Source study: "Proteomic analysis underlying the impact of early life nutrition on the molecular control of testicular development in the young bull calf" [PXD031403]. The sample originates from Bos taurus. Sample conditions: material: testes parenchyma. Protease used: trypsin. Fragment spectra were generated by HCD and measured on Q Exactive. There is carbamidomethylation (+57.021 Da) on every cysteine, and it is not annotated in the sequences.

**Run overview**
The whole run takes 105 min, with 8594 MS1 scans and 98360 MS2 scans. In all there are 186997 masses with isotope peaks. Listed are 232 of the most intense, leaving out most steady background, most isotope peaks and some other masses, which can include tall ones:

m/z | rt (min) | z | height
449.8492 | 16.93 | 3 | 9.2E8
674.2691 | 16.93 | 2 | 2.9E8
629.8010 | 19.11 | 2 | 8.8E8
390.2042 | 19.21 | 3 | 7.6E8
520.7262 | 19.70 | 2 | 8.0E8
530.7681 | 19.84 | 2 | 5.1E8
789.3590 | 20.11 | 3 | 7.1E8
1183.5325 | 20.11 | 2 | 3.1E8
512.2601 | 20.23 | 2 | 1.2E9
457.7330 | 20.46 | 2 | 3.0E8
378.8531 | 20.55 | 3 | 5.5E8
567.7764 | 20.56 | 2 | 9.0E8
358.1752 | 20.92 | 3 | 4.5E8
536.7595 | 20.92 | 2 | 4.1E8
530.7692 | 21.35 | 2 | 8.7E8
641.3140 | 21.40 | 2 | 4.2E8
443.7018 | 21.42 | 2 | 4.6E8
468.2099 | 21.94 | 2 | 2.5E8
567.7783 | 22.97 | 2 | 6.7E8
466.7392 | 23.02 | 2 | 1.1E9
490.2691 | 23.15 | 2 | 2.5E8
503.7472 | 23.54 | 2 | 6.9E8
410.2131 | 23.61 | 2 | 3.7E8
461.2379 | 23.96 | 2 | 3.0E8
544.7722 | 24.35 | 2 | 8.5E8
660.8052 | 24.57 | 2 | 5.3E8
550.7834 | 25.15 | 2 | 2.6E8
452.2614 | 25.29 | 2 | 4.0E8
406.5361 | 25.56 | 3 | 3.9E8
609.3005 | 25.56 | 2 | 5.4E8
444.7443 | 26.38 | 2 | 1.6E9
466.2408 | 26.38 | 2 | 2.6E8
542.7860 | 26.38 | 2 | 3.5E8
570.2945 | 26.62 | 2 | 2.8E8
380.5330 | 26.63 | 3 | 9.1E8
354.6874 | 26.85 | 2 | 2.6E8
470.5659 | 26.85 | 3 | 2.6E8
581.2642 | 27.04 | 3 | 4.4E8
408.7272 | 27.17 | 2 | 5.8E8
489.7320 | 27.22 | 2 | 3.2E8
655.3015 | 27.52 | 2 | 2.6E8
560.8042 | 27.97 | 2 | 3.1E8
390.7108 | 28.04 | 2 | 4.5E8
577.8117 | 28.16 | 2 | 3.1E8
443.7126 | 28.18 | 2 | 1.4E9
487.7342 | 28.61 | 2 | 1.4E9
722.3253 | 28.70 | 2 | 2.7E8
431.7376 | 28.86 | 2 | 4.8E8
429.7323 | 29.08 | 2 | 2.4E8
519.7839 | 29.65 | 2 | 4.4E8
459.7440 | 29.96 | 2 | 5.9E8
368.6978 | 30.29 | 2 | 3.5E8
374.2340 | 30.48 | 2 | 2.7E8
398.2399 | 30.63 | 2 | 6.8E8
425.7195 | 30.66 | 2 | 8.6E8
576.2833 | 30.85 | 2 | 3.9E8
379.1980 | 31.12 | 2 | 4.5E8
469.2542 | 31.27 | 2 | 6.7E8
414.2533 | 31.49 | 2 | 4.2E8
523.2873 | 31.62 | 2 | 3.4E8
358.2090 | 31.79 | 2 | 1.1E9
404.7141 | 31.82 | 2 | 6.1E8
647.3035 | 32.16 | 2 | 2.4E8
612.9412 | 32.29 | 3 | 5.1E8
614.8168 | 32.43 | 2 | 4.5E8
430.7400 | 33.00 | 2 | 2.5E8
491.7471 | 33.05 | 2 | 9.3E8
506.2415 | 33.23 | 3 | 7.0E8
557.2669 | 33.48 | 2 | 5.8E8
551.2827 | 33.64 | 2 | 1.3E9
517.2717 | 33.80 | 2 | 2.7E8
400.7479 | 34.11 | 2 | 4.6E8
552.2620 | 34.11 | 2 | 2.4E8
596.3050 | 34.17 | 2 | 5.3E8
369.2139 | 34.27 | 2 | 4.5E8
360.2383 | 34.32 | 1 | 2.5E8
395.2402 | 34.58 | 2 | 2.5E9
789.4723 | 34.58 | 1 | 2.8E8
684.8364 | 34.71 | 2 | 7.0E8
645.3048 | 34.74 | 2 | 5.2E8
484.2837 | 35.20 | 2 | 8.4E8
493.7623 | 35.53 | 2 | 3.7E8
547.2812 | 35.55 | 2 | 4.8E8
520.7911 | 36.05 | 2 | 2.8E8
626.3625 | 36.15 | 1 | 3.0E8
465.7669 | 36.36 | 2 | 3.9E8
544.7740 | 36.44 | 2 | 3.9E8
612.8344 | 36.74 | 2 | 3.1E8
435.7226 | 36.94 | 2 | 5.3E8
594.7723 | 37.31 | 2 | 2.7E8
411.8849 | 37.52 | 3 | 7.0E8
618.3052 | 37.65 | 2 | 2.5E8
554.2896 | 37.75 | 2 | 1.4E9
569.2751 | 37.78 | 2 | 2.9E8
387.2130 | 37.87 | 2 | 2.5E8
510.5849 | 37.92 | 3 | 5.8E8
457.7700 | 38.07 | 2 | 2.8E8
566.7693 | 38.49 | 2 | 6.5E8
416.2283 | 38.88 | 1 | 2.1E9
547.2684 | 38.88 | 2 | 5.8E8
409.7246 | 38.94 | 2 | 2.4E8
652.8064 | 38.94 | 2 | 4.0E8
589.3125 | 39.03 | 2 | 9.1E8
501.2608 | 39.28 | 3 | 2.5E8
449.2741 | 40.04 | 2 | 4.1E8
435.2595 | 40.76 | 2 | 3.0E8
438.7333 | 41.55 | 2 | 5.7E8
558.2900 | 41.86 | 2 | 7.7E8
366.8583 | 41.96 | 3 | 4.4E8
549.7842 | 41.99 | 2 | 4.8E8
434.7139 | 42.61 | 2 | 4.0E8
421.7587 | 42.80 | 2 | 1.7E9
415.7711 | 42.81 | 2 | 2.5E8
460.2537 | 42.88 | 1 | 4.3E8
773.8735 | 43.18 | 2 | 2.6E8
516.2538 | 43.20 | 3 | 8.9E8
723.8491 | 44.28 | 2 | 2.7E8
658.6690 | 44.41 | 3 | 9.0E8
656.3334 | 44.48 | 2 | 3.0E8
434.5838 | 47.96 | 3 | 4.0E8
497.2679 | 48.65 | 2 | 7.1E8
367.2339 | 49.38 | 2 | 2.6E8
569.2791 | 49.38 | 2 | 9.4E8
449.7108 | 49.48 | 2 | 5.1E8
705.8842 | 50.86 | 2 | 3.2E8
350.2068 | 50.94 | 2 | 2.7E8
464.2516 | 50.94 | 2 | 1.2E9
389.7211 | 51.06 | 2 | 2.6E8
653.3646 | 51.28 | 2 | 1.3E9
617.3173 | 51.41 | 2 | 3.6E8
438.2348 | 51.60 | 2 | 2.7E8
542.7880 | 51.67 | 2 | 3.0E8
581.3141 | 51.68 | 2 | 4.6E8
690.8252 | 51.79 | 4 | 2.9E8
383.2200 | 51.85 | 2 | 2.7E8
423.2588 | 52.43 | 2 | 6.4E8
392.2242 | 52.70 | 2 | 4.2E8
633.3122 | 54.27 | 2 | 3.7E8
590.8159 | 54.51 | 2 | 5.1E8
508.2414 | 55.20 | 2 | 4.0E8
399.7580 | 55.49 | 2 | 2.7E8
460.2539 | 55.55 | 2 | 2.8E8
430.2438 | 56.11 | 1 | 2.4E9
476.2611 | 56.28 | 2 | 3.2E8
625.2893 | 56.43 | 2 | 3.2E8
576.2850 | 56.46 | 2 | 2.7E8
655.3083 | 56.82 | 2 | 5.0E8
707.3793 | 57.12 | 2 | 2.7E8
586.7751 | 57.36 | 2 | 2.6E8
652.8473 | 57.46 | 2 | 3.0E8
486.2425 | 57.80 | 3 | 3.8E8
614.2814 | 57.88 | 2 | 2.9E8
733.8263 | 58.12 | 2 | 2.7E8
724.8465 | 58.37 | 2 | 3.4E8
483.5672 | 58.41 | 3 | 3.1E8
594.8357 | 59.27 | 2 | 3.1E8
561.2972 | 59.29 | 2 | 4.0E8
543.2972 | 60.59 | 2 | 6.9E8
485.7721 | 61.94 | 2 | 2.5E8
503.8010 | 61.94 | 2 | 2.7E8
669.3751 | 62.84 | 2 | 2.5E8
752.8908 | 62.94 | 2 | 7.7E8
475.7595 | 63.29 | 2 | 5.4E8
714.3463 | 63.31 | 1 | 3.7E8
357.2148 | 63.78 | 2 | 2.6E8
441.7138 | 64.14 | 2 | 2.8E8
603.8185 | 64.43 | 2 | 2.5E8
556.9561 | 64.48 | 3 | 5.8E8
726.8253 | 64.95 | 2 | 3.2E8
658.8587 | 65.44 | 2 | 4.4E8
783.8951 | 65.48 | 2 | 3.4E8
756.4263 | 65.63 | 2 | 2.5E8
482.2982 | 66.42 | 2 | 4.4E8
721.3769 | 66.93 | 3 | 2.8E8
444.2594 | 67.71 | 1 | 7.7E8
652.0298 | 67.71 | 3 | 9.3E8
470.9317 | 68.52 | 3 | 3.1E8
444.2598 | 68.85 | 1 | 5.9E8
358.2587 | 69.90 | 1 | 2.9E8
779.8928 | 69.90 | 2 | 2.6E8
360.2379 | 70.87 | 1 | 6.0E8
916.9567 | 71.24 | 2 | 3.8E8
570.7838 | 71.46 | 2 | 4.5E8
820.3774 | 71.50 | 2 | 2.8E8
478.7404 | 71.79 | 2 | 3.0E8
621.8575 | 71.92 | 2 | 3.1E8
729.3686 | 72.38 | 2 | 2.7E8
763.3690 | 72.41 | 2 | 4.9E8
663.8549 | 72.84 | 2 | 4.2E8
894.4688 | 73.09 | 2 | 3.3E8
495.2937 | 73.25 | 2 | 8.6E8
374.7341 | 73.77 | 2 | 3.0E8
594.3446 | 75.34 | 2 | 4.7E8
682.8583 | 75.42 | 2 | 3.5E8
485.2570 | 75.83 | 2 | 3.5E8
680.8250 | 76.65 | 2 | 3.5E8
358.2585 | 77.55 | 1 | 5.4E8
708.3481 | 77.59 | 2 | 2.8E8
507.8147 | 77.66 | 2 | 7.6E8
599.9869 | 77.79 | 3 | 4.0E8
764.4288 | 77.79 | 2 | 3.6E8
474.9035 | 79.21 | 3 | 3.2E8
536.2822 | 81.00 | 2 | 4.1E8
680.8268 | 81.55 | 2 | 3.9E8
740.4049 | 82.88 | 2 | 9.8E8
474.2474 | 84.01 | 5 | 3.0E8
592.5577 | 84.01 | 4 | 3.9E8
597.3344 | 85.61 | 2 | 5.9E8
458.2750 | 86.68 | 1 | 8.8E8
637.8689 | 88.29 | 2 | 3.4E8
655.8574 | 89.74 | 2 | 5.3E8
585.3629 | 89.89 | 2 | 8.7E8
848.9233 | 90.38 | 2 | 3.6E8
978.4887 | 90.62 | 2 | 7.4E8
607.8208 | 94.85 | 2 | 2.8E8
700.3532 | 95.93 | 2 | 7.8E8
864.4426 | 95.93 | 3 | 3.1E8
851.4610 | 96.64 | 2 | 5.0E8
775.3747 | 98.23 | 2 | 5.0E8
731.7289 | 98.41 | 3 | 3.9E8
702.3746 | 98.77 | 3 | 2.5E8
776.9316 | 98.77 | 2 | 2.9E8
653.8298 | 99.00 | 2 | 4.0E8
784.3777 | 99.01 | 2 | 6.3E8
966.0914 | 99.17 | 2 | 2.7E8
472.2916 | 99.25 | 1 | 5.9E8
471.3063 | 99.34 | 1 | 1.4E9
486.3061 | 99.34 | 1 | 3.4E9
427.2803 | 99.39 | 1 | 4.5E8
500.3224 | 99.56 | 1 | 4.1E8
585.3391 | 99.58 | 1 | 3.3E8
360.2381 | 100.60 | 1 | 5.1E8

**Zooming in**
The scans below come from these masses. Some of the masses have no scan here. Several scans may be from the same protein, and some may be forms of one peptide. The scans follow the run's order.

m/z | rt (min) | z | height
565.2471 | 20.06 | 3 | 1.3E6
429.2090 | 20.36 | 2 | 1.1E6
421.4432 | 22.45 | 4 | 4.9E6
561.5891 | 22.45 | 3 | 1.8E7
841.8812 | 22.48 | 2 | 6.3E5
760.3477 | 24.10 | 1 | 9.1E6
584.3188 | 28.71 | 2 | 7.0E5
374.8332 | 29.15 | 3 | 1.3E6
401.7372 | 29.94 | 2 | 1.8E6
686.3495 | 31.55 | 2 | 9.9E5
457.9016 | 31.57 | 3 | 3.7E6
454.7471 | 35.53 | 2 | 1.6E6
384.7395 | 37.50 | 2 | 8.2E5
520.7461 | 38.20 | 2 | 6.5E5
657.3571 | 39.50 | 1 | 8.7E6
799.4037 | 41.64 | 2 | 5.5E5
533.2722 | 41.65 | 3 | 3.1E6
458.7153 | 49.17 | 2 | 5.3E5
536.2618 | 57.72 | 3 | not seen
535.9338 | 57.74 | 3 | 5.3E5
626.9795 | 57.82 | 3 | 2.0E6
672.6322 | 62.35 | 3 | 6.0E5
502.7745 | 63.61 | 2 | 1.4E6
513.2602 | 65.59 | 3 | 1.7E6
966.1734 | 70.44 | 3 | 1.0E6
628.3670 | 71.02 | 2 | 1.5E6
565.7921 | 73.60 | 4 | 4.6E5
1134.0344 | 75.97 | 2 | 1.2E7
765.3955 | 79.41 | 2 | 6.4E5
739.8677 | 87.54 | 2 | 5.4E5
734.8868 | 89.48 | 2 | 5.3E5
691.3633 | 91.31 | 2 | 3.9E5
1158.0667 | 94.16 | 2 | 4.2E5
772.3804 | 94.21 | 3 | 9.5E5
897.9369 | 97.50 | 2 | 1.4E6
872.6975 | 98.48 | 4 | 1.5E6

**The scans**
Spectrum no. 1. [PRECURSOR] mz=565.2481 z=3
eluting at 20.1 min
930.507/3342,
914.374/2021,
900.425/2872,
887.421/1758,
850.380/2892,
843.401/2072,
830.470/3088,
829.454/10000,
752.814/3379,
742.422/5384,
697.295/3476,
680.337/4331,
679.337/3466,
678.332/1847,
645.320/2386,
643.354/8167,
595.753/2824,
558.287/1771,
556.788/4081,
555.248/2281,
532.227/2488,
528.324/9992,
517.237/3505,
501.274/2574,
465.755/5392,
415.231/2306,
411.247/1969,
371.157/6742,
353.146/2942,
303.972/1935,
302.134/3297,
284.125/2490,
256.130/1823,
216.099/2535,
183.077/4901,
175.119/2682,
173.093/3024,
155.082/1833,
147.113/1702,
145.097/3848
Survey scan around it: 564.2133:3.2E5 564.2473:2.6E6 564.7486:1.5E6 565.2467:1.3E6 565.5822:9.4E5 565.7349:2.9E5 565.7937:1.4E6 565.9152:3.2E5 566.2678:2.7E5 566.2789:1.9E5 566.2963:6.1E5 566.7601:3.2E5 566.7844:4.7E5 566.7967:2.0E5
Peptide: ATQGEQDNYEM(ox)HVR - very likely
Protein: Mediator of RNA polymerase II transcription subunit 22 (MED22, Q5E9K2)
Assignments:
| m/z | ion |
|---|---|
| 145.10 | a2 |
| 155.08 | b2-18 |
| 173.09 | b2 |
| 175.12 | y1 |
| 284.13 | b3-17 |
| 411.25 | y3 |
| 558.29 | y4 |
| 595.75 | y9-17^2 |
| 697.30 | y11^2 |
| 752.81 | y12-17^2 |

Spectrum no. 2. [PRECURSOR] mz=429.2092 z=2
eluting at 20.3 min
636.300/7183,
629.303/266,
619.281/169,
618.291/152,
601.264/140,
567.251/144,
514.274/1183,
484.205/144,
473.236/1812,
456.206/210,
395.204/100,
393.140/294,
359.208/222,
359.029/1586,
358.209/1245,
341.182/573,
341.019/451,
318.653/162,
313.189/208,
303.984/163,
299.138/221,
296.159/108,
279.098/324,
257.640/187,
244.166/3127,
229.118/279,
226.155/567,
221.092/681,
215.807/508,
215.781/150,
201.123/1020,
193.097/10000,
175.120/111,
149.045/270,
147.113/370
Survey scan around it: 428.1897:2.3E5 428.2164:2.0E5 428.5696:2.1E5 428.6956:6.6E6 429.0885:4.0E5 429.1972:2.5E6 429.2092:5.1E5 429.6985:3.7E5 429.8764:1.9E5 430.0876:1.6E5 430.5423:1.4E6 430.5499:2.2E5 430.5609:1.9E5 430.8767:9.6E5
Peptide: DLDPNAGR - very likely
Protein: Protein unc-119 homolog A (UNC119, Q3SYR2)
Assignments:
| m/z | ion |
|---|---|
| 175.12 | y1 |
| 201.12 | a2 |
| 229.12 | b2 |
| 257.64 | y5^2 |
| 514.27 | y5 |
| 629.30 | y6 |

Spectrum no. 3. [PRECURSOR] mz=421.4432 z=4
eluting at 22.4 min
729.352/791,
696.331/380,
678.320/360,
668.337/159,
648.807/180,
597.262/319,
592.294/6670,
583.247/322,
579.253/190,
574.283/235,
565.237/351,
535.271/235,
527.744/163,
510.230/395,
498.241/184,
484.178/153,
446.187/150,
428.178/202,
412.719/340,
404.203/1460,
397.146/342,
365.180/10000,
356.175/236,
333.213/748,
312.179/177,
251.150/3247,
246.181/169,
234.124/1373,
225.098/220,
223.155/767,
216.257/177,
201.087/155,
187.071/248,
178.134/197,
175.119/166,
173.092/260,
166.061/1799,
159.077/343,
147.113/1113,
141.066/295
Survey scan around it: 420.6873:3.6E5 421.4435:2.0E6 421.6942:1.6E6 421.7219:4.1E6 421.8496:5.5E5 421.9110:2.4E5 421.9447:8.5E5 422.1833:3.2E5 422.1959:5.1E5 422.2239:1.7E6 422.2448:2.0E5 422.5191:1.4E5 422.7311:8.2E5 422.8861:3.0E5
Peptide: GEAEELHYQQGEHR - very likely
Protein: Reticulocalbin-2 (RCN2, Q0VCQ9)
Assignments:
| m/z | ion |
|---|---|
| 159.08 | a2 |
| 175.12 | y1 |
| 187.07 | b2 |
| 312.18 | y2 |
| 498.24 | y4 |
| 527.74 | y8^2 |
| 648.81 | y10^2 |

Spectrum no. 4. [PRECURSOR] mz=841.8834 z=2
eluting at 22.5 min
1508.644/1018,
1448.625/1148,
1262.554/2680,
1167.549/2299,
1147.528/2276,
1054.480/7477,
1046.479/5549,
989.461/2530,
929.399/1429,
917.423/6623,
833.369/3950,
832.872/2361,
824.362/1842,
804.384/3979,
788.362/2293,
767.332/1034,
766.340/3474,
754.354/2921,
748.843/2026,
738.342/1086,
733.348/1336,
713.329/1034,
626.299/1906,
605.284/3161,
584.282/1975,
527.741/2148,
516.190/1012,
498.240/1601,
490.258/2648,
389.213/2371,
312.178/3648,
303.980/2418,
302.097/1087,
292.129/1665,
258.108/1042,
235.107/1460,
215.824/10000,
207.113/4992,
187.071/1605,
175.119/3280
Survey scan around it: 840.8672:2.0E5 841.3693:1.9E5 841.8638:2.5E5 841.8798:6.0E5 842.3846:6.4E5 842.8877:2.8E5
Same neutral mass as scan 3, in a different charge state and at about the same time. Shared peaks include scan 3's b2, y1, y2, y4 and y8^2.
Peptide: GEAEELHYQQGEHR - near certain
Protein: Reticulocalbin-2 (RCN2, Q0VCQ9)
Assignments:
| m/z | ion |
|---|---|
| 175.12 | y1 |
| 187.07 | b2 |
| 258.11 | b3 |
| 292.13 | int(YQ) |
| 312.18 | y2 |
| 498.24 | y4 |
| 516.19 | b5 |
| 527.74 | y8^2 |
| 584.28 | y9^2 |
| 626.30 | y5 |
| 713.33 | y11^2 |
| 738.34 | a7 |
| 748.84 | y12^2 |
| 754.35 | y6 |
| 766.34 | b7 |
| 832.87 | prec-18^2 |
| 833.37 | prec-17^2 |
| 917.42 | y7 |
| 929.40 | b8 |
| 1054.48 | y8 |
| 1167.55 | y9 |
| 1508.64 | b13 |

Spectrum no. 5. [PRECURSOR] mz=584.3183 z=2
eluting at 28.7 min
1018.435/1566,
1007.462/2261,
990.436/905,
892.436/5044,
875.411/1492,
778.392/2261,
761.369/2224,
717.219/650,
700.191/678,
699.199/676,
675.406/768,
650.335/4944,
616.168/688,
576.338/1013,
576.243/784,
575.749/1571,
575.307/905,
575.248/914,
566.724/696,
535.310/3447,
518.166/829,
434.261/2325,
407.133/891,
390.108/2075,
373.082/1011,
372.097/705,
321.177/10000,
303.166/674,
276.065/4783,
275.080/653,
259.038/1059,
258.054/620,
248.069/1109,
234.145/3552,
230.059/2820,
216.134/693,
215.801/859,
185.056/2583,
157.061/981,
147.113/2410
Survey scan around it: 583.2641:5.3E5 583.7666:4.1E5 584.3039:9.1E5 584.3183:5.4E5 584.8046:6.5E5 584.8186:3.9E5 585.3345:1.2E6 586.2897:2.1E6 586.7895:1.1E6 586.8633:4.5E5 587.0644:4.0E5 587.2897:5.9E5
Peptide: KSESKSSISSK - long shot
Protein: Junctophilin (JPH1, G5E5B8), if the peptide is right
Assignments:
| m/z | ion |
|---|---|
| 147.11 | y1 |
| 216.13 | b2 |
| 234.15 | y2 |
| 303.17 | y3-18 |
| 321.18 | y3 |
| 434.26 | y4 |
| 575.31 | prec-18^2 |

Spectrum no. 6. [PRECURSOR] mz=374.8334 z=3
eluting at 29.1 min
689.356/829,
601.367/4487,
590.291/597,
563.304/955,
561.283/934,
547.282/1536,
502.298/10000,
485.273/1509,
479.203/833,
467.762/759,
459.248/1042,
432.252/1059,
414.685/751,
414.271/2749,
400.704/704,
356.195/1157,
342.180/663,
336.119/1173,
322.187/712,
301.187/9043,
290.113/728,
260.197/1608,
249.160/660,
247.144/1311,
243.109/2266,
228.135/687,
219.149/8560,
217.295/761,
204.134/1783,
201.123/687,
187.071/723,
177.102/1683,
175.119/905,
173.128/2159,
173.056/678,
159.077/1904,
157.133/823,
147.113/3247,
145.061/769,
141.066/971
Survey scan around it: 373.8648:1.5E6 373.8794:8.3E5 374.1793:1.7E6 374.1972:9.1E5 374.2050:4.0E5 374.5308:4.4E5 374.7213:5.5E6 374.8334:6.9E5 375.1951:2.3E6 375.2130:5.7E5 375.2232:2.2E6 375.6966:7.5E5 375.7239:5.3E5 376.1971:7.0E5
Peptide: FEEEEHFR - very likely
Protein: Pitrilysin metalloproteinase 1 (PITRM1, F1MFA3)
Assignments:
| m/z | ion |
|---|---|
| 175.12 | y1 |
| 322.19 | y2 |
| 414.69 | y6-18^2 |
| 459.25 | y3 |
| 479.20 | y7-18^2 |

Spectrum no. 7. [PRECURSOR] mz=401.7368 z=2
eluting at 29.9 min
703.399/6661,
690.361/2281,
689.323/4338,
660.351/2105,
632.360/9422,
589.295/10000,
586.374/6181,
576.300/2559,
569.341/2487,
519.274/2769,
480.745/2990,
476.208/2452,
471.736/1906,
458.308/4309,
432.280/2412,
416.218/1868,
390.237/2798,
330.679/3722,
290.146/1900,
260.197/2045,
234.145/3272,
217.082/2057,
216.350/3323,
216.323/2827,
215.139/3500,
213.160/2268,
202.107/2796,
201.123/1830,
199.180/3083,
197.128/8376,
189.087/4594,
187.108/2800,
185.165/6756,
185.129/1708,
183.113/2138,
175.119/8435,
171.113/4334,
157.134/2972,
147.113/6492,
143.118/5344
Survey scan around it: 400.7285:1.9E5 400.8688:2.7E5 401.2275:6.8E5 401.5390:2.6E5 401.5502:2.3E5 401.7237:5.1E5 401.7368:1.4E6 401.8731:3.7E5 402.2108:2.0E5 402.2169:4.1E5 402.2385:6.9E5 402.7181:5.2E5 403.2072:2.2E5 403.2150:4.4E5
Peptide: VALEGVSK - near certain
Protein: E3 ubiquitin-protein ligase TRIM32 (TRIM32, F6RLZ6)
Assignments:
| m/z | ion |
|---|---|
| 143.12 | a2 |
| 147.11 | y1 |
| 171.11 | b2 |
| 187.11 | y4-17^2 |
| 234.15 | y2 |
| 390.24 | y4 |
| 519.27 | y5 |
| 632.36 | y6 |
| 703.40 | y7 |

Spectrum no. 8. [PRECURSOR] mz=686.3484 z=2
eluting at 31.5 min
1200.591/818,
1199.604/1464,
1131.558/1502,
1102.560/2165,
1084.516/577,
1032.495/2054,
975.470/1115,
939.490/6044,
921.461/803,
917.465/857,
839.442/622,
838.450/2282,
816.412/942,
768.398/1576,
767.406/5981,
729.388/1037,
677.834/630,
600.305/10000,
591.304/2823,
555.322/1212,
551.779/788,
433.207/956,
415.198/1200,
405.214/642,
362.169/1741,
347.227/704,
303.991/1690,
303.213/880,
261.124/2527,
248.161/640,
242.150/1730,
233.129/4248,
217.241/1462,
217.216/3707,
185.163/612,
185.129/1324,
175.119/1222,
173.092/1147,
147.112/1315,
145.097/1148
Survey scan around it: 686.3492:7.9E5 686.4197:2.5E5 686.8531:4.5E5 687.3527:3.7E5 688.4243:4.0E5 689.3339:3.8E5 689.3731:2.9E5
Peptide: TAPYTAPDHASLK - near certain
Protein: Pitrilysin metalloproteinase 1 (PITRM1, F1MFA3)
Assignments:
| m/z | ion |
|---|---|
| 145.10 | a2 |
| 147.11 | y1 |
| 173.09 | b2 |
| 233.13 | int(PY-28) |
| 242.15 | a3 |
| 261.12 | int(PY) |
| 347.23 | y3 |
| 362.17 | int(PYT) |
| 405.21 | a4 |
| 415.20 | b4-18 |
| 433.21 | b4 |
| 551.78 | y10^2 |
| 555.32 | y5 |
| 591.30 | y11-18^2 |
| 600.31 | y11^2 |
| 677.83 | prec-17^2 |
| 767.41 | y7 |
| 838.45 | y8 |
| 939.49 | y9 |
| 1102.56 | y10 |
| 1199.60 | y11 |

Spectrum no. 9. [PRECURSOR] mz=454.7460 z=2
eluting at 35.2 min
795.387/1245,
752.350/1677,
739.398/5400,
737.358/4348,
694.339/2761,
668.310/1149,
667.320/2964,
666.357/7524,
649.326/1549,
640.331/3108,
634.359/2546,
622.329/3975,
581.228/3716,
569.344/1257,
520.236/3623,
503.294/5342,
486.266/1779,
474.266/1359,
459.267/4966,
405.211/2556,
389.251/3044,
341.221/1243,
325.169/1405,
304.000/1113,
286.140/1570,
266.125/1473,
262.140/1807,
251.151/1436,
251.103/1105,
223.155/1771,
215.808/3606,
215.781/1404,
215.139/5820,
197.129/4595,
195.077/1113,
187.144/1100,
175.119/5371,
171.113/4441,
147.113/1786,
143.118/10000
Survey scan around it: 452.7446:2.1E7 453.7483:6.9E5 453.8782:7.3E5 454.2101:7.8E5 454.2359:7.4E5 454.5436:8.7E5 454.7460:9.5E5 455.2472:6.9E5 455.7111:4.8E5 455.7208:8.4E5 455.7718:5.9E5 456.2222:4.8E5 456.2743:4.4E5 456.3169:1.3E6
Peptide: EIYNTIR - toss-up; or ELYNTIR - toss-up
These differ only by I and L, which have the same mass.
Protein: Ras GTPase-activating protein 1 (RASA1, P09851)
Assignments (best match):
| m/z | ion |
|---|---|
| 175.12 | y1 |
| 215.14 | a2 |
| 325.17 | y5-17^2 |
| 389.25 | y3 |
| 486.27 | y4-17 |
| 503.29 | y4 |
| 520.24 | b4 |
| 649.33 | y5-17 |
| 666.36 | y5 |

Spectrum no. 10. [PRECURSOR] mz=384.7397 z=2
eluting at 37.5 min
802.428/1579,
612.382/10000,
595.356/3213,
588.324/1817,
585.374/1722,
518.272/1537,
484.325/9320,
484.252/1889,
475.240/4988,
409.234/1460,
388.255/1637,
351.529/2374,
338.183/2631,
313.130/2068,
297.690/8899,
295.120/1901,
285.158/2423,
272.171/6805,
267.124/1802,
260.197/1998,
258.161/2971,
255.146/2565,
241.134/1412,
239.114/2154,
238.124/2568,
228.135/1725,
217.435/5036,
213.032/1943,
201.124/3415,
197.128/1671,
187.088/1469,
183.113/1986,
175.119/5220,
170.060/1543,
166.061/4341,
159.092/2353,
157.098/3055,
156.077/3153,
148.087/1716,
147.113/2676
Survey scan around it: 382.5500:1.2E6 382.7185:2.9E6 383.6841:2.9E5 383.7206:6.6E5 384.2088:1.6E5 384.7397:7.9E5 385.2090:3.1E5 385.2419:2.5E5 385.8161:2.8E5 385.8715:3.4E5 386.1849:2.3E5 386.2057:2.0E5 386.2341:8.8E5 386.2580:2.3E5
Peptide: GVQVLPR - very likely
Protein: Gephyrin (GPHN, A0A3Q1N4F3)
Assignments:
| m/z | ion |
|---|---|
| 157.10 | b2 |
| 175.12 | y1 |
| 255.15 | y2-17 |
| 272.17 | y2 |
| 285.16 | b3 |
| 484.33 | y4 |
| 595.36 | y5-17 |
| 612.38 | y5 |

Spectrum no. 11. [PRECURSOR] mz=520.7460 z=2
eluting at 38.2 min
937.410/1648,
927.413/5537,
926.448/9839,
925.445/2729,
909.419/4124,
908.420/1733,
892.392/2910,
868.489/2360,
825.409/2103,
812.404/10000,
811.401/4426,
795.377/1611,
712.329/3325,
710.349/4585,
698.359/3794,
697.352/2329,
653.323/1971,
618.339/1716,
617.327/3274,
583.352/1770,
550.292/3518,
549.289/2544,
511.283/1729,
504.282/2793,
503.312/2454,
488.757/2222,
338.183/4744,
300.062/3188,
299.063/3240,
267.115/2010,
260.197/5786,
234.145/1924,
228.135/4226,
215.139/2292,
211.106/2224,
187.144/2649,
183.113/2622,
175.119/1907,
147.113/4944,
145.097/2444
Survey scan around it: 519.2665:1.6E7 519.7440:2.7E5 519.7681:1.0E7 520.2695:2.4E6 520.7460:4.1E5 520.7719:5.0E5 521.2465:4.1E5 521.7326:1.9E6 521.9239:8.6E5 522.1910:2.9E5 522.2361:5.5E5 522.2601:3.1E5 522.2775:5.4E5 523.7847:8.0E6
Peptide: LGCGSLDYR - very likely
Protein: Pitrilysin metalloproteinase 1 (PITRM1, F1MFA3)
Assignments:
| m/z | ion |
|---|---|
| 175.12 | y1 |
| 338.18 | y2 |
| 653.32 | y5 |
| 710.35 | y6 |

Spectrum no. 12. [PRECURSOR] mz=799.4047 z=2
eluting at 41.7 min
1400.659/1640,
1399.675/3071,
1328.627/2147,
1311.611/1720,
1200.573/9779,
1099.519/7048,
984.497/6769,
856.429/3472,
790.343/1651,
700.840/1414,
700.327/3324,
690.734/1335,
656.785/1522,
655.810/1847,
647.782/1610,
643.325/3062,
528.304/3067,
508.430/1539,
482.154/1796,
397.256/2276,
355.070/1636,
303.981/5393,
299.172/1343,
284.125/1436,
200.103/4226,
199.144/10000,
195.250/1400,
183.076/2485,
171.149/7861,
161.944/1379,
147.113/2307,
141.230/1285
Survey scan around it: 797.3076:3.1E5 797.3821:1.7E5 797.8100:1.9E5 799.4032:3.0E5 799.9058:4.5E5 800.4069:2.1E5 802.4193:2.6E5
Peptide: VVAQTDGANVDMHLK - near certain
Protein: Gap junction alpha-1 protein (GJA1, P18246)
Assignments:
| m/z | ion |
|---|---|
| 147.11 | y1 |
| 171.15 | a2 |
| 199.14 | b2 |
| 200.10 | int(AQ) |
| 299.17 | int(VAQ) |
| 397.26 | y3 |
| 528.30 | y4 |
| 643.33 | y5 |
| 655.81 | y12-18^2 |
| 700.33 | y13^2 |
| 856.43 | b9 |
| 984.50 | y9 |
| 1099.52 | y10 |
| 1200.57 | y11 |
| 1311.61 | y12-17 |
| 1328.63 | y12 |
| 1399.68 | y13 |

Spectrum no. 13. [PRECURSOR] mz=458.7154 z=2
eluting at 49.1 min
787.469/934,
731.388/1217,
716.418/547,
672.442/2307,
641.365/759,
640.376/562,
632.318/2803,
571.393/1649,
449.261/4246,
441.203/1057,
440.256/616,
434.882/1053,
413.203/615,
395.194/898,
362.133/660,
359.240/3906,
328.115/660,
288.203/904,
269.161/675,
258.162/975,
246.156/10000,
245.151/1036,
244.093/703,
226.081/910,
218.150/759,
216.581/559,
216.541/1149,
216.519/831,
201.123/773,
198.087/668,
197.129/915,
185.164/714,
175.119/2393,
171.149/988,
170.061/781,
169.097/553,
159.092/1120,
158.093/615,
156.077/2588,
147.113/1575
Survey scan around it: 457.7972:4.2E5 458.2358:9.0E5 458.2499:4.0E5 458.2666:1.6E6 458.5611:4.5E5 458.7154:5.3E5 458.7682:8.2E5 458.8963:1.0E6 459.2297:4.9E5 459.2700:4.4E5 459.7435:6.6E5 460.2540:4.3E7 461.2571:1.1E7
Peptide: CDYFLAK - very likely
Protein: E3 ubiquitin-protein ligase TRIM32 (TRIM32, F6RLZ6)
Assignments:
| m/z | ion |
|---|---|
| 147.11 | y1 |
| 201.12 | y2-17 |
| 218.15 | y2 |
| 641.37 | y5 |

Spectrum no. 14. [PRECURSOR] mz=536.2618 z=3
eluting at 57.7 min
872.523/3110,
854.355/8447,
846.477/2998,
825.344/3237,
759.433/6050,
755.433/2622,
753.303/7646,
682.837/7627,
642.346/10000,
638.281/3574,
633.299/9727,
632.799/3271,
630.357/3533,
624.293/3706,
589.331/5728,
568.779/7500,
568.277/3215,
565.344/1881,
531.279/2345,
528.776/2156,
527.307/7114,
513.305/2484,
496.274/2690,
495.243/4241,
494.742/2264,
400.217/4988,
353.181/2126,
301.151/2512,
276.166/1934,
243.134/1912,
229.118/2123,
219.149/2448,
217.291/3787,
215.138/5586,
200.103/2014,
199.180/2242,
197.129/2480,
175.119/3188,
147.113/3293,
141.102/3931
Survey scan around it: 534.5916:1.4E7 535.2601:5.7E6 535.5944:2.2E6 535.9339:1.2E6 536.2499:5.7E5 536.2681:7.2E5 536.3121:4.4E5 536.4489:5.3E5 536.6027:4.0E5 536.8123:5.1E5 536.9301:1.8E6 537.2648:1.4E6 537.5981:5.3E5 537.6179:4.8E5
Peptide: ELVEFAQ(deam)DDDRLR - likely
Protein: Clathrin interactor 1 (CLINT1, A7Z035), if the peptide is right
Assignments:
| m/z | ion |
|---|---|
| 175.12 | y1 |
| 215.14 | a2 |
| 243.13 | b2 |
| 495.24 | y8^2 |
| 568.78 | y9^2 |
| 624.29 | y10-18^2 |
| 633.30 | y10^2 |
| 682.84 | y11^2 |

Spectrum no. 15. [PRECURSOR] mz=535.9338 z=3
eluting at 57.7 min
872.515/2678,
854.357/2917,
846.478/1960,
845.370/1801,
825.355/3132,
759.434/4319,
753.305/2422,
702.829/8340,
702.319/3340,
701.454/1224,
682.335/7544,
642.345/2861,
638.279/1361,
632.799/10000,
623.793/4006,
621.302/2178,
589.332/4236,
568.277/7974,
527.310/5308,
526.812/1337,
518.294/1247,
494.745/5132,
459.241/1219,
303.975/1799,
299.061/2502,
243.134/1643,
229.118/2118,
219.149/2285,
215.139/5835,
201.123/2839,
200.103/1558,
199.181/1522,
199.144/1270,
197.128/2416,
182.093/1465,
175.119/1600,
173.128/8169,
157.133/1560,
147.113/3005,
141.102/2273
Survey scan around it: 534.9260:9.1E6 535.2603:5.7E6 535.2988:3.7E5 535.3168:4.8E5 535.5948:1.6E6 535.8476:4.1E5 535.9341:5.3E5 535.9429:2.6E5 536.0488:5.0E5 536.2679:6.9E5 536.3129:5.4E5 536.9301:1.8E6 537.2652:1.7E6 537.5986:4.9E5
Peptide: ELVEFAQDDDRLR - very likely
Protein: Clathrin interactor 1 (CLINT1, A7Z035)
Assignments:
| m/z | ion |
|---|---|
| 175.12 | y1 |
| 215.14 | a2 |
| 243.13 | b2 |
| 494.75 | y8^2 |
| 568.28 | y9^2 |
| 623.79 | y10-18^2 |
| 632.80 | y10^2 |
| 682.34 | y11^2 |
Probably mixed in: QAIGIALETR/2 at m/z 536.31, with b2 200.10, y4 518.29, y5 589.33, y7 759.43, y8 872.52

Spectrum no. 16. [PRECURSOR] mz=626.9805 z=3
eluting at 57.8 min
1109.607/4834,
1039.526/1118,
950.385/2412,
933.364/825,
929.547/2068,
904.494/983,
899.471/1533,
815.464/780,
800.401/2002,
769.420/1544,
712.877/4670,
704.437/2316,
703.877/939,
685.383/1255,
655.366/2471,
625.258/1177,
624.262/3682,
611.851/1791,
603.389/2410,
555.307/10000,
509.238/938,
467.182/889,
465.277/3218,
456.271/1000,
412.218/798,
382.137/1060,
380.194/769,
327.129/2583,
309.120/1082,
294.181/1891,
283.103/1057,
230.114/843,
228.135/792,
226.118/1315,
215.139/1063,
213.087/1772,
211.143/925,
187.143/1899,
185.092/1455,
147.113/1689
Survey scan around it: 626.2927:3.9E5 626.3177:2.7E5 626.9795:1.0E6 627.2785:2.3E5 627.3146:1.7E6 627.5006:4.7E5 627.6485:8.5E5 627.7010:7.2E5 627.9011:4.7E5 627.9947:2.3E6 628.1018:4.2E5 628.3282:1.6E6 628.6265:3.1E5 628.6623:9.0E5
Peptide: LEHEDPNDPQTPLVFK - near certain
Protein: Pitrilysin metalloproteinase 1 (PITRM1, F1MFA3)
Assignments:
| m/z | ion |
|---|---|
| 147.11 | y1 |
| 215.14 | a2 |
| 294.18 | y2 |
| 327.13 | int(DPN) |
| 380.19 | b3 |
| 382.14 | int(HED) |
| 456.27 | y8-18^2 |
| 465.28 | y8^2 |
| 467.18 | b8-17^2 |
| 509.24 | b4 |
| 603.39 | y5 |
| 624.26 | b5 |
| 704.44 | y6 |
| 815.46 | y7-17 |
| 929.55 | y8 |
| 933.36 | b8-17 |
| 950.39 | b8 |

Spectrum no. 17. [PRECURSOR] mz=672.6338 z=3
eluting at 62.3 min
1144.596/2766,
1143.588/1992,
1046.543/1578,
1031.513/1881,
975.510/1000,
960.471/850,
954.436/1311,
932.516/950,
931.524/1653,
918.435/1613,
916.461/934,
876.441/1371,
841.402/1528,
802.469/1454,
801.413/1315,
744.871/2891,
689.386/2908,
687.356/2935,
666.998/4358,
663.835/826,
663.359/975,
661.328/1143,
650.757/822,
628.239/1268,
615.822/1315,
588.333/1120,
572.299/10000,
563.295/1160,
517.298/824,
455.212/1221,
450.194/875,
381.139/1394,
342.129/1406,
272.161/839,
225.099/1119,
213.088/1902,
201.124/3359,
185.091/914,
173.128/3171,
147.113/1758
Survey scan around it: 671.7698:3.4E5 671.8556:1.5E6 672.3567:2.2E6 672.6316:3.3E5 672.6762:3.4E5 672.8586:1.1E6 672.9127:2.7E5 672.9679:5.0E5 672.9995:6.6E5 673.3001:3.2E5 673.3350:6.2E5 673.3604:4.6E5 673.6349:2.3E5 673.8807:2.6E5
Peptide: SHYLM(ox)HNYPAFMTEMK - very likely
Protein: Paternally expressed 10 (PEG10, A0AAA9TQR4)
Assignments:
| m/z | ion |
|---|---|
| 147.11 | y1 |
| 225.10 | b2 |
| 450.19 | b7^2 |
| 954.44 | y8 |
Probably mixed in: TVIIEQSWGSPK/2 at m/z 672.86, with b2 201.12, y6 661.33, y8 918.44, y9 1031.51, y10 1144.60

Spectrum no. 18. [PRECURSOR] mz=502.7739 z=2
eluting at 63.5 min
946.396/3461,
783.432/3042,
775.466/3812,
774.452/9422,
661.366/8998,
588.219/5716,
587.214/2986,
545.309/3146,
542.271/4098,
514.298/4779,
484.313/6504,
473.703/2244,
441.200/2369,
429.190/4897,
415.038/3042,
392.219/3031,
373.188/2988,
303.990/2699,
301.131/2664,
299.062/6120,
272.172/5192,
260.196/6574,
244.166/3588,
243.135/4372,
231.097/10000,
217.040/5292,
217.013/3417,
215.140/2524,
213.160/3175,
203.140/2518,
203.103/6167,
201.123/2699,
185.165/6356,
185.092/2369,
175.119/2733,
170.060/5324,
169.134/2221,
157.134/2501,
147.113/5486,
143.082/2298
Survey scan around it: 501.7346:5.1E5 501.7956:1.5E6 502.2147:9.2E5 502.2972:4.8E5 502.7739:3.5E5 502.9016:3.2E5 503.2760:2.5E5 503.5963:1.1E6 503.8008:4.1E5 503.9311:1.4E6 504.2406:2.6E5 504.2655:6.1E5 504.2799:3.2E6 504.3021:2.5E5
Peptide: TELFLEPR - near certain
Protein: CCDC117 protein (CCDC117, A7Z058)
Assignments:
| m/z | ion |
|---|---|
| 175.12 | y1 |
| 203.10 | a2 |
| 231.10 | b2 |
| 272.17 | y2 |
| 514.30 | y4 |
| 661.37 | y5 |
| 774.45 | y6 |

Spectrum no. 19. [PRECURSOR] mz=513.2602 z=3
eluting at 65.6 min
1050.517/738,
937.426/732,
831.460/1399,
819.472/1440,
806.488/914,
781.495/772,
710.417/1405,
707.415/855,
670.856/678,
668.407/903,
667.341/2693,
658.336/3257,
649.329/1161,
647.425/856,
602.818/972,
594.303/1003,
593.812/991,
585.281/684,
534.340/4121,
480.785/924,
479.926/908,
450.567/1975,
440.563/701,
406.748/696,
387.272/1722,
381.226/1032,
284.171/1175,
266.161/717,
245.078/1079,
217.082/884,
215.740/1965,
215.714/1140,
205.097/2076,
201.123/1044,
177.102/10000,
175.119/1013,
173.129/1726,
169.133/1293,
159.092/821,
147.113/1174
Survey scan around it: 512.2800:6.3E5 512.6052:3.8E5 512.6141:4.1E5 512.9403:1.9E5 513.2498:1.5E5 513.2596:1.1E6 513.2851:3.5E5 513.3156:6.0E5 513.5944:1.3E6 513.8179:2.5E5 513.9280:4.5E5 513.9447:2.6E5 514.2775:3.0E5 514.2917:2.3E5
Peptide: GFEEDHIEALLHK - near certain
Protein: Pitrilysin metalloproteinase 1 (PITRM1, F1MFA3)
Assignments:
| m/z | ion |
|---|---|
| 147.11 | y1 |
| 177.10 | a2 |
| 205.10 | b2 |
| 217.08 | int(ED-28) |
| 245.08 | int(ED) |
| 266.16 | y2-18 |
| 284.17 | y2 |
| 480.79 | y8^2 |
| 593.81 | y10-18^2 |
| 594.30 | y10-17^2 |
| 602.82 | y10^2 |
| 658.34 | y11-18^2 |
| 667.34 | y11^2 |
| 710.42 | y6 |

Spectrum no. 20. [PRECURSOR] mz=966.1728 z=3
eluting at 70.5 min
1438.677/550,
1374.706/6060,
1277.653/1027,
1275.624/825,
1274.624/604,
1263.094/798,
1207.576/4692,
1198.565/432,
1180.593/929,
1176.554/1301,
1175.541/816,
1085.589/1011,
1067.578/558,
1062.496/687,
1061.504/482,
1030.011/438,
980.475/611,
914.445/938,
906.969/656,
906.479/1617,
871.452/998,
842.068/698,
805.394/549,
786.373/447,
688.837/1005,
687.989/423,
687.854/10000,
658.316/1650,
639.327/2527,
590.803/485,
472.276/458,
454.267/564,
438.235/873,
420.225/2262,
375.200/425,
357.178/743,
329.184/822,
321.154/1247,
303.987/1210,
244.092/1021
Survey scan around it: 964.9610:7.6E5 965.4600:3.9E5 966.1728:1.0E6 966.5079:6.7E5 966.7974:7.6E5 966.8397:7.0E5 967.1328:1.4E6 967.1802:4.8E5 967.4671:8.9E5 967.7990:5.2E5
Peptide: AVTTVTQSTPVPGPSVPPPEELQASPGPR - toss-up
Protein: Host cell factor 1 (HCFC1, A0A3Q1NNQ9), if the peptide is right
Assignments:
| m/z | ion |
|---|---|
| 329.18 | int(VTQ) |
| 438.24 | int(PGPSV) |
| 454.27 | b5-18 |
| 472.28 | b5 |
| 590.80 | y11^2 |
| 639.33 | y12^2 |
| 687.85 | y13^2 |
| 871.45 | b9-18 |
| 906.48 | y18^2 |
| 1067.58 | b11-18 |
| 1085.59 | b11 |
| 1180.59 | y11 |
| 1277.65 | y12 |
| 1374.71 | y13 |

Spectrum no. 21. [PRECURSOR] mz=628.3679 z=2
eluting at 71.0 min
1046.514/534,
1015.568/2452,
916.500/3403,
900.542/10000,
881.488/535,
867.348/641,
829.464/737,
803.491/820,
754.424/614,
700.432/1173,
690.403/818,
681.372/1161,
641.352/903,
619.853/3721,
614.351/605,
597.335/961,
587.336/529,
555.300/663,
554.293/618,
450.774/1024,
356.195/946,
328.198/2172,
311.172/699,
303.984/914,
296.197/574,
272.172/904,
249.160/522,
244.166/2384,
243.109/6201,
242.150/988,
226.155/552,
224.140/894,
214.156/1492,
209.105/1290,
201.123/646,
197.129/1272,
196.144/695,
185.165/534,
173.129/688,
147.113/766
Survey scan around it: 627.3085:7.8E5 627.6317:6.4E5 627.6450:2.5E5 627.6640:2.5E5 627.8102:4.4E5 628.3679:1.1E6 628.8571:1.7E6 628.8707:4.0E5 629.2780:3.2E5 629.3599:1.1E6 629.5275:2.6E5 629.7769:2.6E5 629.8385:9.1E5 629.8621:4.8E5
Peptide: AGNLPLTTEVLK - very likely
Protein: Pleckstrin homology domain-containing family A member 2 (PLEKHA2, Q3ZBA3)
Assignments:
| m/z | ion |
|---|---|
| 147.11 | y1 |
| 243.11 | b3 |
| 328.20 | a4 |
| 356.20 | b4 |
| 450.77 | y8^2 |
| 619.85 | prec-17^2 |
| 641.35 | int(PLTTEV) |
| 690.40 | y6 |
| 803.49 | y7 |
| 900.54 | y8 |

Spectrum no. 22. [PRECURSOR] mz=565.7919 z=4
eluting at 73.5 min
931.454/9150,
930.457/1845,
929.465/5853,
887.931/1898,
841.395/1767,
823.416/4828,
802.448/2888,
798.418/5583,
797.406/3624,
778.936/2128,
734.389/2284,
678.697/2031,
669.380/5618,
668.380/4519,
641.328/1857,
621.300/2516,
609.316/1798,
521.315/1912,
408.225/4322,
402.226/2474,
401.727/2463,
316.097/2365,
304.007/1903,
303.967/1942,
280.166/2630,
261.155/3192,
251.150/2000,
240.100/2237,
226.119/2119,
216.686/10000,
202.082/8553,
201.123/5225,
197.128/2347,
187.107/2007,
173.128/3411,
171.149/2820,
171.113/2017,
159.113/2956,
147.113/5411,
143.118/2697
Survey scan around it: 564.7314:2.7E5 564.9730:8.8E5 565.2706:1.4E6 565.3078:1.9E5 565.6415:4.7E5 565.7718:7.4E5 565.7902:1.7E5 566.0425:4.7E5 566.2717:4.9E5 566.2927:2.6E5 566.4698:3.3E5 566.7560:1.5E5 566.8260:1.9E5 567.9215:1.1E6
Peptide: LSVVSEGESHLLREDSEVFK - very likely
Protein: PDZ and LIM domain protein 2 (PDLIM2, Q3T0C8)
Assignments:
| m/z | ion |
|---|---|
| 147.11 | y1 |
| 173.13 | a2 |
| 197.13 | y3^2 |
| 201.12 | b2 |
| 609.32 | y5 |
| 621.30 | y16^3 |
| 823.42 | y14^2 |
| 887.93 | y15^2 |
| 931.45 | y16^2 |

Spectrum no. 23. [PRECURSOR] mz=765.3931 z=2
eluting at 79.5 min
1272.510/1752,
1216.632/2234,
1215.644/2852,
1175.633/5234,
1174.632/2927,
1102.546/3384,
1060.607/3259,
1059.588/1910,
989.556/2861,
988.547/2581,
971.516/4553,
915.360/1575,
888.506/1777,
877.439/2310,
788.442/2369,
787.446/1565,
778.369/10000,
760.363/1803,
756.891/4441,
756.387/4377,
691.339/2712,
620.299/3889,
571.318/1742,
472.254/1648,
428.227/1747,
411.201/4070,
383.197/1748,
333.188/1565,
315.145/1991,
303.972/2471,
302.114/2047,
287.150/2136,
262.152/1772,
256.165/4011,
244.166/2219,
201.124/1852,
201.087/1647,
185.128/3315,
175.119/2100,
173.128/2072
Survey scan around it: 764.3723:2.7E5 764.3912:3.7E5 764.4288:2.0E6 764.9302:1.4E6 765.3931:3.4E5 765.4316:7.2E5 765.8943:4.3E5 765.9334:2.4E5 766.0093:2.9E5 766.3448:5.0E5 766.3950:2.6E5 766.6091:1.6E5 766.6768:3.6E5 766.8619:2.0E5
Peptide: QWLMSEALVNNPK - near certain
Protein: General transcription factor IIE subunit 2 (GTF2E2, Q2KJF9)
Assignments:
| m/z | ion |
|---|---|
| 244.17 | y2 |
| 287.15 | a2 |
| 315.15 | b2 |
| 411.20 | b3-17 |
| 428.23 | b3 |
| 472.25 | y4 |
| 571.32 | y5 |
| 756.39 | prec-18^2 |
| 756.89 | prec-17^2 |
| 971.52 | y9 |
| 1102.55 | y10 |
| 1215.64 | y11 |

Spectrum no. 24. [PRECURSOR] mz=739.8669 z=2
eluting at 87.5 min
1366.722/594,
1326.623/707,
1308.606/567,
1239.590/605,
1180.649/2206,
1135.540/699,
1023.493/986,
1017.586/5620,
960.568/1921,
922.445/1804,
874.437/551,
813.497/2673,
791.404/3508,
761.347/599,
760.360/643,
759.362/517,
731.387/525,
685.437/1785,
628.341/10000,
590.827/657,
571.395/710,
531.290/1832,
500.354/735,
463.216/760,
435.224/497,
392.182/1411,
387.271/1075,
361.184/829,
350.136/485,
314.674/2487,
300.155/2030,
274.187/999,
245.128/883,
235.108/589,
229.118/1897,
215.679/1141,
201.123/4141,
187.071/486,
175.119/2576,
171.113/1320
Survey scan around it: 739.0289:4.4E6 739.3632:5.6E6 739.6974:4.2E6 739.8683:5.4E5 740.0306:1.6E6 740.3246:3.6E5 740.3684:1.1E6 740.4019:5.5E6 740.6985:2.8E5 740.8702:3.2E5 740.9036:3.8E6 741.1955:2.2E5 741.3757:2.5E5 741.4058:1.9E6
Peptide: PFVFNLDDENIR - very likely
Protein: Pleckstrin homology domain-containing family A member 2 (PLEKHA2, Q3ZBA3)
Assignments:
| m/z | ion |
|---|---|
| 175.12 | y1 |
| 245.13 | b2 |
| 531.29 | y4 |
| 761.35 | y6 |
| 874.44 | y7 |
| 1135.54 | y9 |

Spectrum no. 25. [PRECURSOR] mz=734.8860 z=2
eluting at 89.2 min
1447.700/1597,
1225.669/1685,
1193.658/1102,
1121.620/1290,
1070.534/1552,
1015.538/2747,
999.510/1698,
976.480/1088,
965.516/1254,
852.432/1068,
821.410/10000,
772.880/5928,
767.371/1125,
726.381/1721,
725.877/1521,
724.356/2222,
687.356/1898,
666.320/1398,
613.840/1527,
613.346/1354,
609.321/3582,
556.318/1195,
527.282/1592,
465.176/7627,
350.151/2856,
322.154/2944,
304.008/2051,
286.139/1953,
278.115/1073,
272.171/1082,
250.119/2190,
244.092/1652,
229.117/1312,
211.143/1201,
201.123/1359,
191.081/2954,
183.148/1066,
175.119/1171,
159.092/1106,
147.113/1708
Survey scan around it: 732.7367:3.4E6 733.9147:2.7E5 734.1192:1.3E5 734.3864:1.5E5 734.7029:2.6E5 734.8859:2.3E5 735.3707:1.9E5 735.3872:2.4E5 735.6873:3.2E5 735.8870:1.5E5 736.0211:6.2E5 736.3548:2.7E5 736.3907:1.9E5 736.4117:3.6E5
Peptide: QDPLSQLMNGPIR - likely
Protein: Carboxypeptidase (SCPEP1, Q2NKZ9), if the peptide is right
Assignments:
| m/z | ion |
|---|---|
| 175.12 | y1 |
| 244.09 | b2 |
| 556.32 | y5 |
| 613.35 | y11^2 |
| 687.36 | y6 |
| 725.88 | prec-18^2 |
| 726.38 | prec-17^2 |
| 1015.54 | y9 |
| 1225.67 | y11 |

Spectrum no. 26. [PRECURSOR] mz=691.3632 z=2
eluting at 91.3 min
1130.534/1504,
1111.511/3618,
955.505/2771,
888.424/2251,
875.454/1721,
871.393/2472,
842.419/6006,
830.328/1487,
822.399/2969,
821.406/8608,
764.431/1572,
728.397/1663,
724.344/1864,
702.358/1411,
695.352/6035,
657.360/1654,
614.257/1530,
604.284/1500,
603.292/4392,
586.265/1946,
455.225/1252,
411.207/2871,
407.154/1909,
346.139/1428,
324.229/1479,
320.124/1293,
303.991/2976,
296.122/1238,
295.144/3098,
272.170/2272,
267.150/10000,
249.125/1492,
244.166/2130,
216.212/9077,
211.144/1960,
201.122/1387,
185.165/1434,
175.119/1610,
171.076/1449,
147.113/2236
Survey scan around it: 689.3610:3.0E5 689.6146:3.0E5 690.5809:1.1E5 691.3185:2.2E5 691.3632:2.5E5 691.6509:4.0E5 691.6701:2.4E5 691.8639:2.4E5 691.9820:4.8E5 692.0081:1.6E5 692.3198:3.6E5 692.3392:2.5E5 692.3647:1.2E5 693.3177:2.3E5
Peptide: ESPLLFPYYPR - very likely
Protein: Anaphase-promoting complex subunit 4 (ANAPC4, E1B945)
Assignments:
| m/z | ion |
|---|---|
| 175.12 | y1 |
| 272.17 | y2 |
| 296.12 | b3-18 |
| 695.35 | y5 |
| 842.42 | y6 |
| 955.51 | y7 |

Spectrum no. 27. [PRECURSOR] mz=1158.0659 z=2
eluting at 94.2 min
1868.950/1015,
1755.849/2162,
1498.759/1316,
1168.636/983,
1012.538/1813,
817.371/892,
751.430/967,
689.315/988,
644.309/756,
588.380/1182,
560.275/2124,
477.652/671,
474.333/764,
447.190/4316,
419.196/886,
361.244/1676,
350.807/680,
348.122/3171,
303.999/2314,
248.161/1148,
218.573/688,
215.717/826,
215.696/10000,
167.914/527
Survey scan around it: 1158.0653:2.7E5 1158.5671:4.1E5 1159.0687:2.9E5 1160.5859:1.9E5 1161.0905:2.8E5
Peptide: AEM(ox)VIEQNTDGVNFYNILTK - near certain
Protein: Carboxypeptidase (SCPEP1, Q2NKZ9)
Assignments:
| m/z | ion |
|---|---|
| 248.16 | y2 |
| 348.12 | b3 |
| 361.24 | y3 |
| 419.20 | a4 |
| 447.19 | b4 |
| 474.33 | y4 |
| 560.28 | b5 |
| 588.38 | y5 |
| 689.32 | b6 |
| 751.43 | y6 |
| 817.37 | b7 |
| 1012.54 | y8 |
| 1168.64 | y10 |
| 1498.76 | y13 |
| 1755.85 | y15 |
| 1868.95 | y16 |

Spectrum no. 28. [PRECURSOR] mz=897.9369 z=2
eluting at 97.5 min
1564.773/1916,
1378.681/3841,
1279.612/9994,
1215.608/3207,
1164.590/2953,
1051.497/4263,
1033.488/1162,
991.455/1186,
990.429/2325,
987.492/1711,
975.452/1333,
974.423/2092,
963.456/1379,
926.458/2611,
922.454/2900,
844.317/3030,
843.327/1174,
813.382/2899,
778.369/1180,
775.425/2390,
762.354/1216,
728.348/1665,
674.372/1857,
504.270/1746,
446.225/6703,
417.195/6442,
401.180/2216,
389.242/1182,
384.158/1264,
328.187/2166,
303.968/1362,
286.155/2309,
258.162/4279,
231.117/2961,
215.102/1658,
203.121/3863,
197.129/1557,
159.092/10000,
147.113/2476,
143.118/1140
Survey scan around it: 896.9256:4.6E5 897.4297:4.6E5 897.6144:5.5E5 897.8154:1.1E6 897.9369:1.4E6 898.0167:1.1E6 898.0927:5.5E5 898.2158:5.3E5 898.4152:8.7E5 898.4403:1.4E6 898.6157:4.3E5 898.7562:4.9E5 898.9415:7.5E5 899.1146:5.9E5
Peptide: MVWVDLEM(ox)TGLDIEK - near certain
Protein: Oligoribonuclease, mitochondrial (REXO2, A2VE52)
Assignments:
| m/z | ion |
|---|---|
| 147.11 | y1 |
| 159.09 | immonium W |
| 203.12 | a2 |
| 215.10 | int(VD) |
| 231.12 | b2 |
| 258.16 | int(VW-28) |
| 286.16 | int(VW) |
| 328.19 | int(VDL) |
| 389.24 | y3 |
| 401.18 | int(WVD) |
| 417.20 | b3 |
| 504.27 | y4 |
| 674.37 | y6 |
| 775.43 | y7 |
| 922.45 | y8 |
| 1033.49 | y9-18 |
| 1051.50 | y9 |
| 1164.59 | y10 |
| 1215.61 | y11-64 |
| 1279.61 | y11 |
| 1378.68 | y12 |
| 1564.77 | y13 |

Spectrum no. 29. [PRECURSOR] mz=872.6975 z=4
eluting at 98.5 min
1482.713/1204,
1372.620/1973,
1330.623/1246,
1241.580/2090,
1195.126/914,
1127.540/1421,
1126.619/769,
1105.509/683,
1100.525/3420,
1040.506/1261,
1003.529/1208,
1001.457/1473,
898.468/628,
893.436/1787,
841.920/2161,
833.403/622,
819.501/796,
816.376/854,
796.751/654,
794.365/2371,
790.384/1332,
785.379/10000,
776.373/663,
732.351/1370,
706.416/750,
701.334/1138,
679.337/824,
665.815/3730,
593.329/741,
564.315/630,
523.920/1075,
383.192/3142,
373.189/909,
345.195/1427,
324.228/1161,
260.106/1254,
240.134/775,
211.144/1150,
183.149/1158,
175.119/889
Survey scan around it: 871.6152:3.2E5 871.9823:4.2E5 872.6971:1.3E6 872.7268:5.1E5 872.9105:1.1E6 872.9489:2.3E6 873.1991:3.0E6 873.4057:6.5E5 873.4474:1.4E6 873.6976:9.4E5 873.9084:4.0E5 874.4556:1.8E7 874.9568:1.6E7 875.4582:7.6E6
Peptide: LFDDPDLGGAVPLGDPLLLPAAPQSGGATPHEGHR - very likely
Protein: HCLS1-binding protein 3 (HS1BP3, A0A3Q1NI16)
Assignments:
| m/z | ion |
|---|---|
| 175.12 | y1 |
| 183.15 | int(PL-28) |
| 211.14 | int(PL) |
| 240.13 | int(PAA) |
| 324.23 | int(PLL) |
| 383.19 | int(PDLG) |
| 523.92 | y16^3 |
| 593.33 | int(PLGDPL) |
| 665.82 | y13^2 |
| 701.33 | y14^2 |
| 732.35 | y6 |
| 776.37 | y16-18^2 |
| 785.38 | y16^2 |
| 796.75 | y24^3 |
| 816.38 | b7 |
| 833.40 | y7 |
| 841.92 | y17^2 |
| 898.47 | y18^2 |
| 1001.46 | b10 |
| 1003.53 | y20^2 |
| 1100.53 | b11 |
| 1105.51 | y11 |
| 1330.62 | y13 |
| 1482.71 | b15 |

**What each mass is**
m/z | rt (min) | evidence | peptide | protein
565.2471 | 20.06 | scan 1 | ATQGEQDNYEM(ox)HVR | MED22
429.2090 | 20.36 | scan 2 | DLDPNAGR | UNC119
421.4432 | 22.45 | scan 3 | GEAEELHYQQGEHR | RCN2
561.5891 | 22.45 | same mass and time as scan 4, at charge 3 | GEAEELHYQQGEHR | RCN2
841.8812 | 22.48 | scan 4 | GEAEELHYQQGEHR | RCN2
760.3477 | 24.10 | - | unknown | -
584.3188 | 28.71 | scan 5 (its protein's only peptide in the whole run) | KSESKSSISSK (only a guess) | JPH1, if the peptide is right (rests on one peptide)
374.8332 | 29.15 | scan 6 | FEEEEHFR | PITRM1
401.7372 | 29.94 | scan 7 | VALEGVSK | TRIM32
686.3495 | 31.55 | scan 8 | TAPYTAPDHASLK | PITRM1
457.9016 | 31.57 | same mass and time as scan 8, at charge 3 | TAPYTAPDHASLK | PITRM1
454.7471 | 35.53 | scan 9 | EIYNTIR (I or L uncertain) | RASA1
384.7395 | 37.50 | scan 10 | GVQVLPR | GPHN
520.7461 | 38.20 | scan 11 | LGCGSLDYR | PITRM1
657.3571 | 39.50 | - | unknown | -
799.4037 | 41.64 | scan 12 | VVAQTDGANVDMHLK | GJA1
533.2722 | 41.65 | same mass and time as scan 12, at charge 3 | VVAQTDGANVDMHLK | GJA1
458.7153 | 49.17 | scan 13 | CDYFLAK | TRIM32
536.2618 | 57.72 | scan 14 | ELVEFAQ(deam)DDDRLR (uncertain) | CLINT1, if the peptide is right
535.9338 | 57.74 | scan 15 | ELVEFAQDDDRLR | CLINT1
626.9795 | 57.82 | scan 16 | LEHEDPNDPQTPLVFK | PITRM1
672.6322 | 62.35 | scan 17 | SHYLM(ox)HNYPAFMTEMK | PEG10
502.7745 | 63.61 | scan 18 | TELFLEPR | CCDC117
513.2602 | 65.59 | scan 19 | GFEEDHIEALLHK | PITRM1
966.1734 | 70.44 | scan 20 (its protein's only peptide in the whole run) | AVTTVTQSTPVPGPSVPPPEELQASPGPR (uncertain) | HCFC1, if the peptide is right (rests on one peptide)
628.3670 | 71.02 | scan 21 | AGNLPLTTEVLK | PLEKHA2
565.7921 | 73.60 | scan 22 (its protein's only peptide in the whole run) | LSVVSEGESHLLREDSEVFK | PDLIM2 (rests on one peptide)
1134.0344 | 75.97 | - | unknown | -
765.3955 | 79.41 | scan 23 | QWLMSEALVNNPK | GTF2E2
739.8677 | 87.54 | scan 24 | PFVFNLDDENIR | PLEKHA2
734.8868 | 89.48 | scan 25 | QDPLSQLMNGPIR (uncertain) | SCPEP1, if the peptide is right
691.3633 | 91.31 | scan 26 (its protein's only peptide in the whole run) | ESPLLFPYYPR | ANAPC4 (rests on one peptide)
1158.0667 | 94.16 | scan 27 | AEM(ox)VIEQNTDGVNFYNILTK | SCPEP1
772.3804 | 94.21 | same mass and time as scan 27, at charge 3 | AEM(ox)VIEQNTDGVNFYNILTK | SCPEP1
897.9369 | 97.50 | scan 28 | MVWVDLEM(ox)TGLDIEK | REXO2
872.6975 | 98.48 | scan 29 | LFDDPDLGGAVPLGDPLLLPAAPQSGGATPHEGHR | HS1BP3

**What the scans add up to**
- Scans 6, 8, 11, 16 and 19: 5 peptides of Pitrilysin metalloproteinase 1 (PITRM1, F1MFA3). These scans cover residues 182-197, 417-429, 623-631, 691-698 and 864-876 of its 1031 residues.
- Scans 7 and 13: 2 peptides of E3 ubiquitin-protein ligase TRIM32 (TRIM32, F6RLZ6). These scans cover residues 211-218 and 282-288 of its 696 residues.
- Scans 21 and 24: 2 peptides of Pleckstrin homology domain-containing family A member 2 (PLEKHA2, Q3ZBA3). These scans cover residues 119-130 and 410-421 of its 425 residues.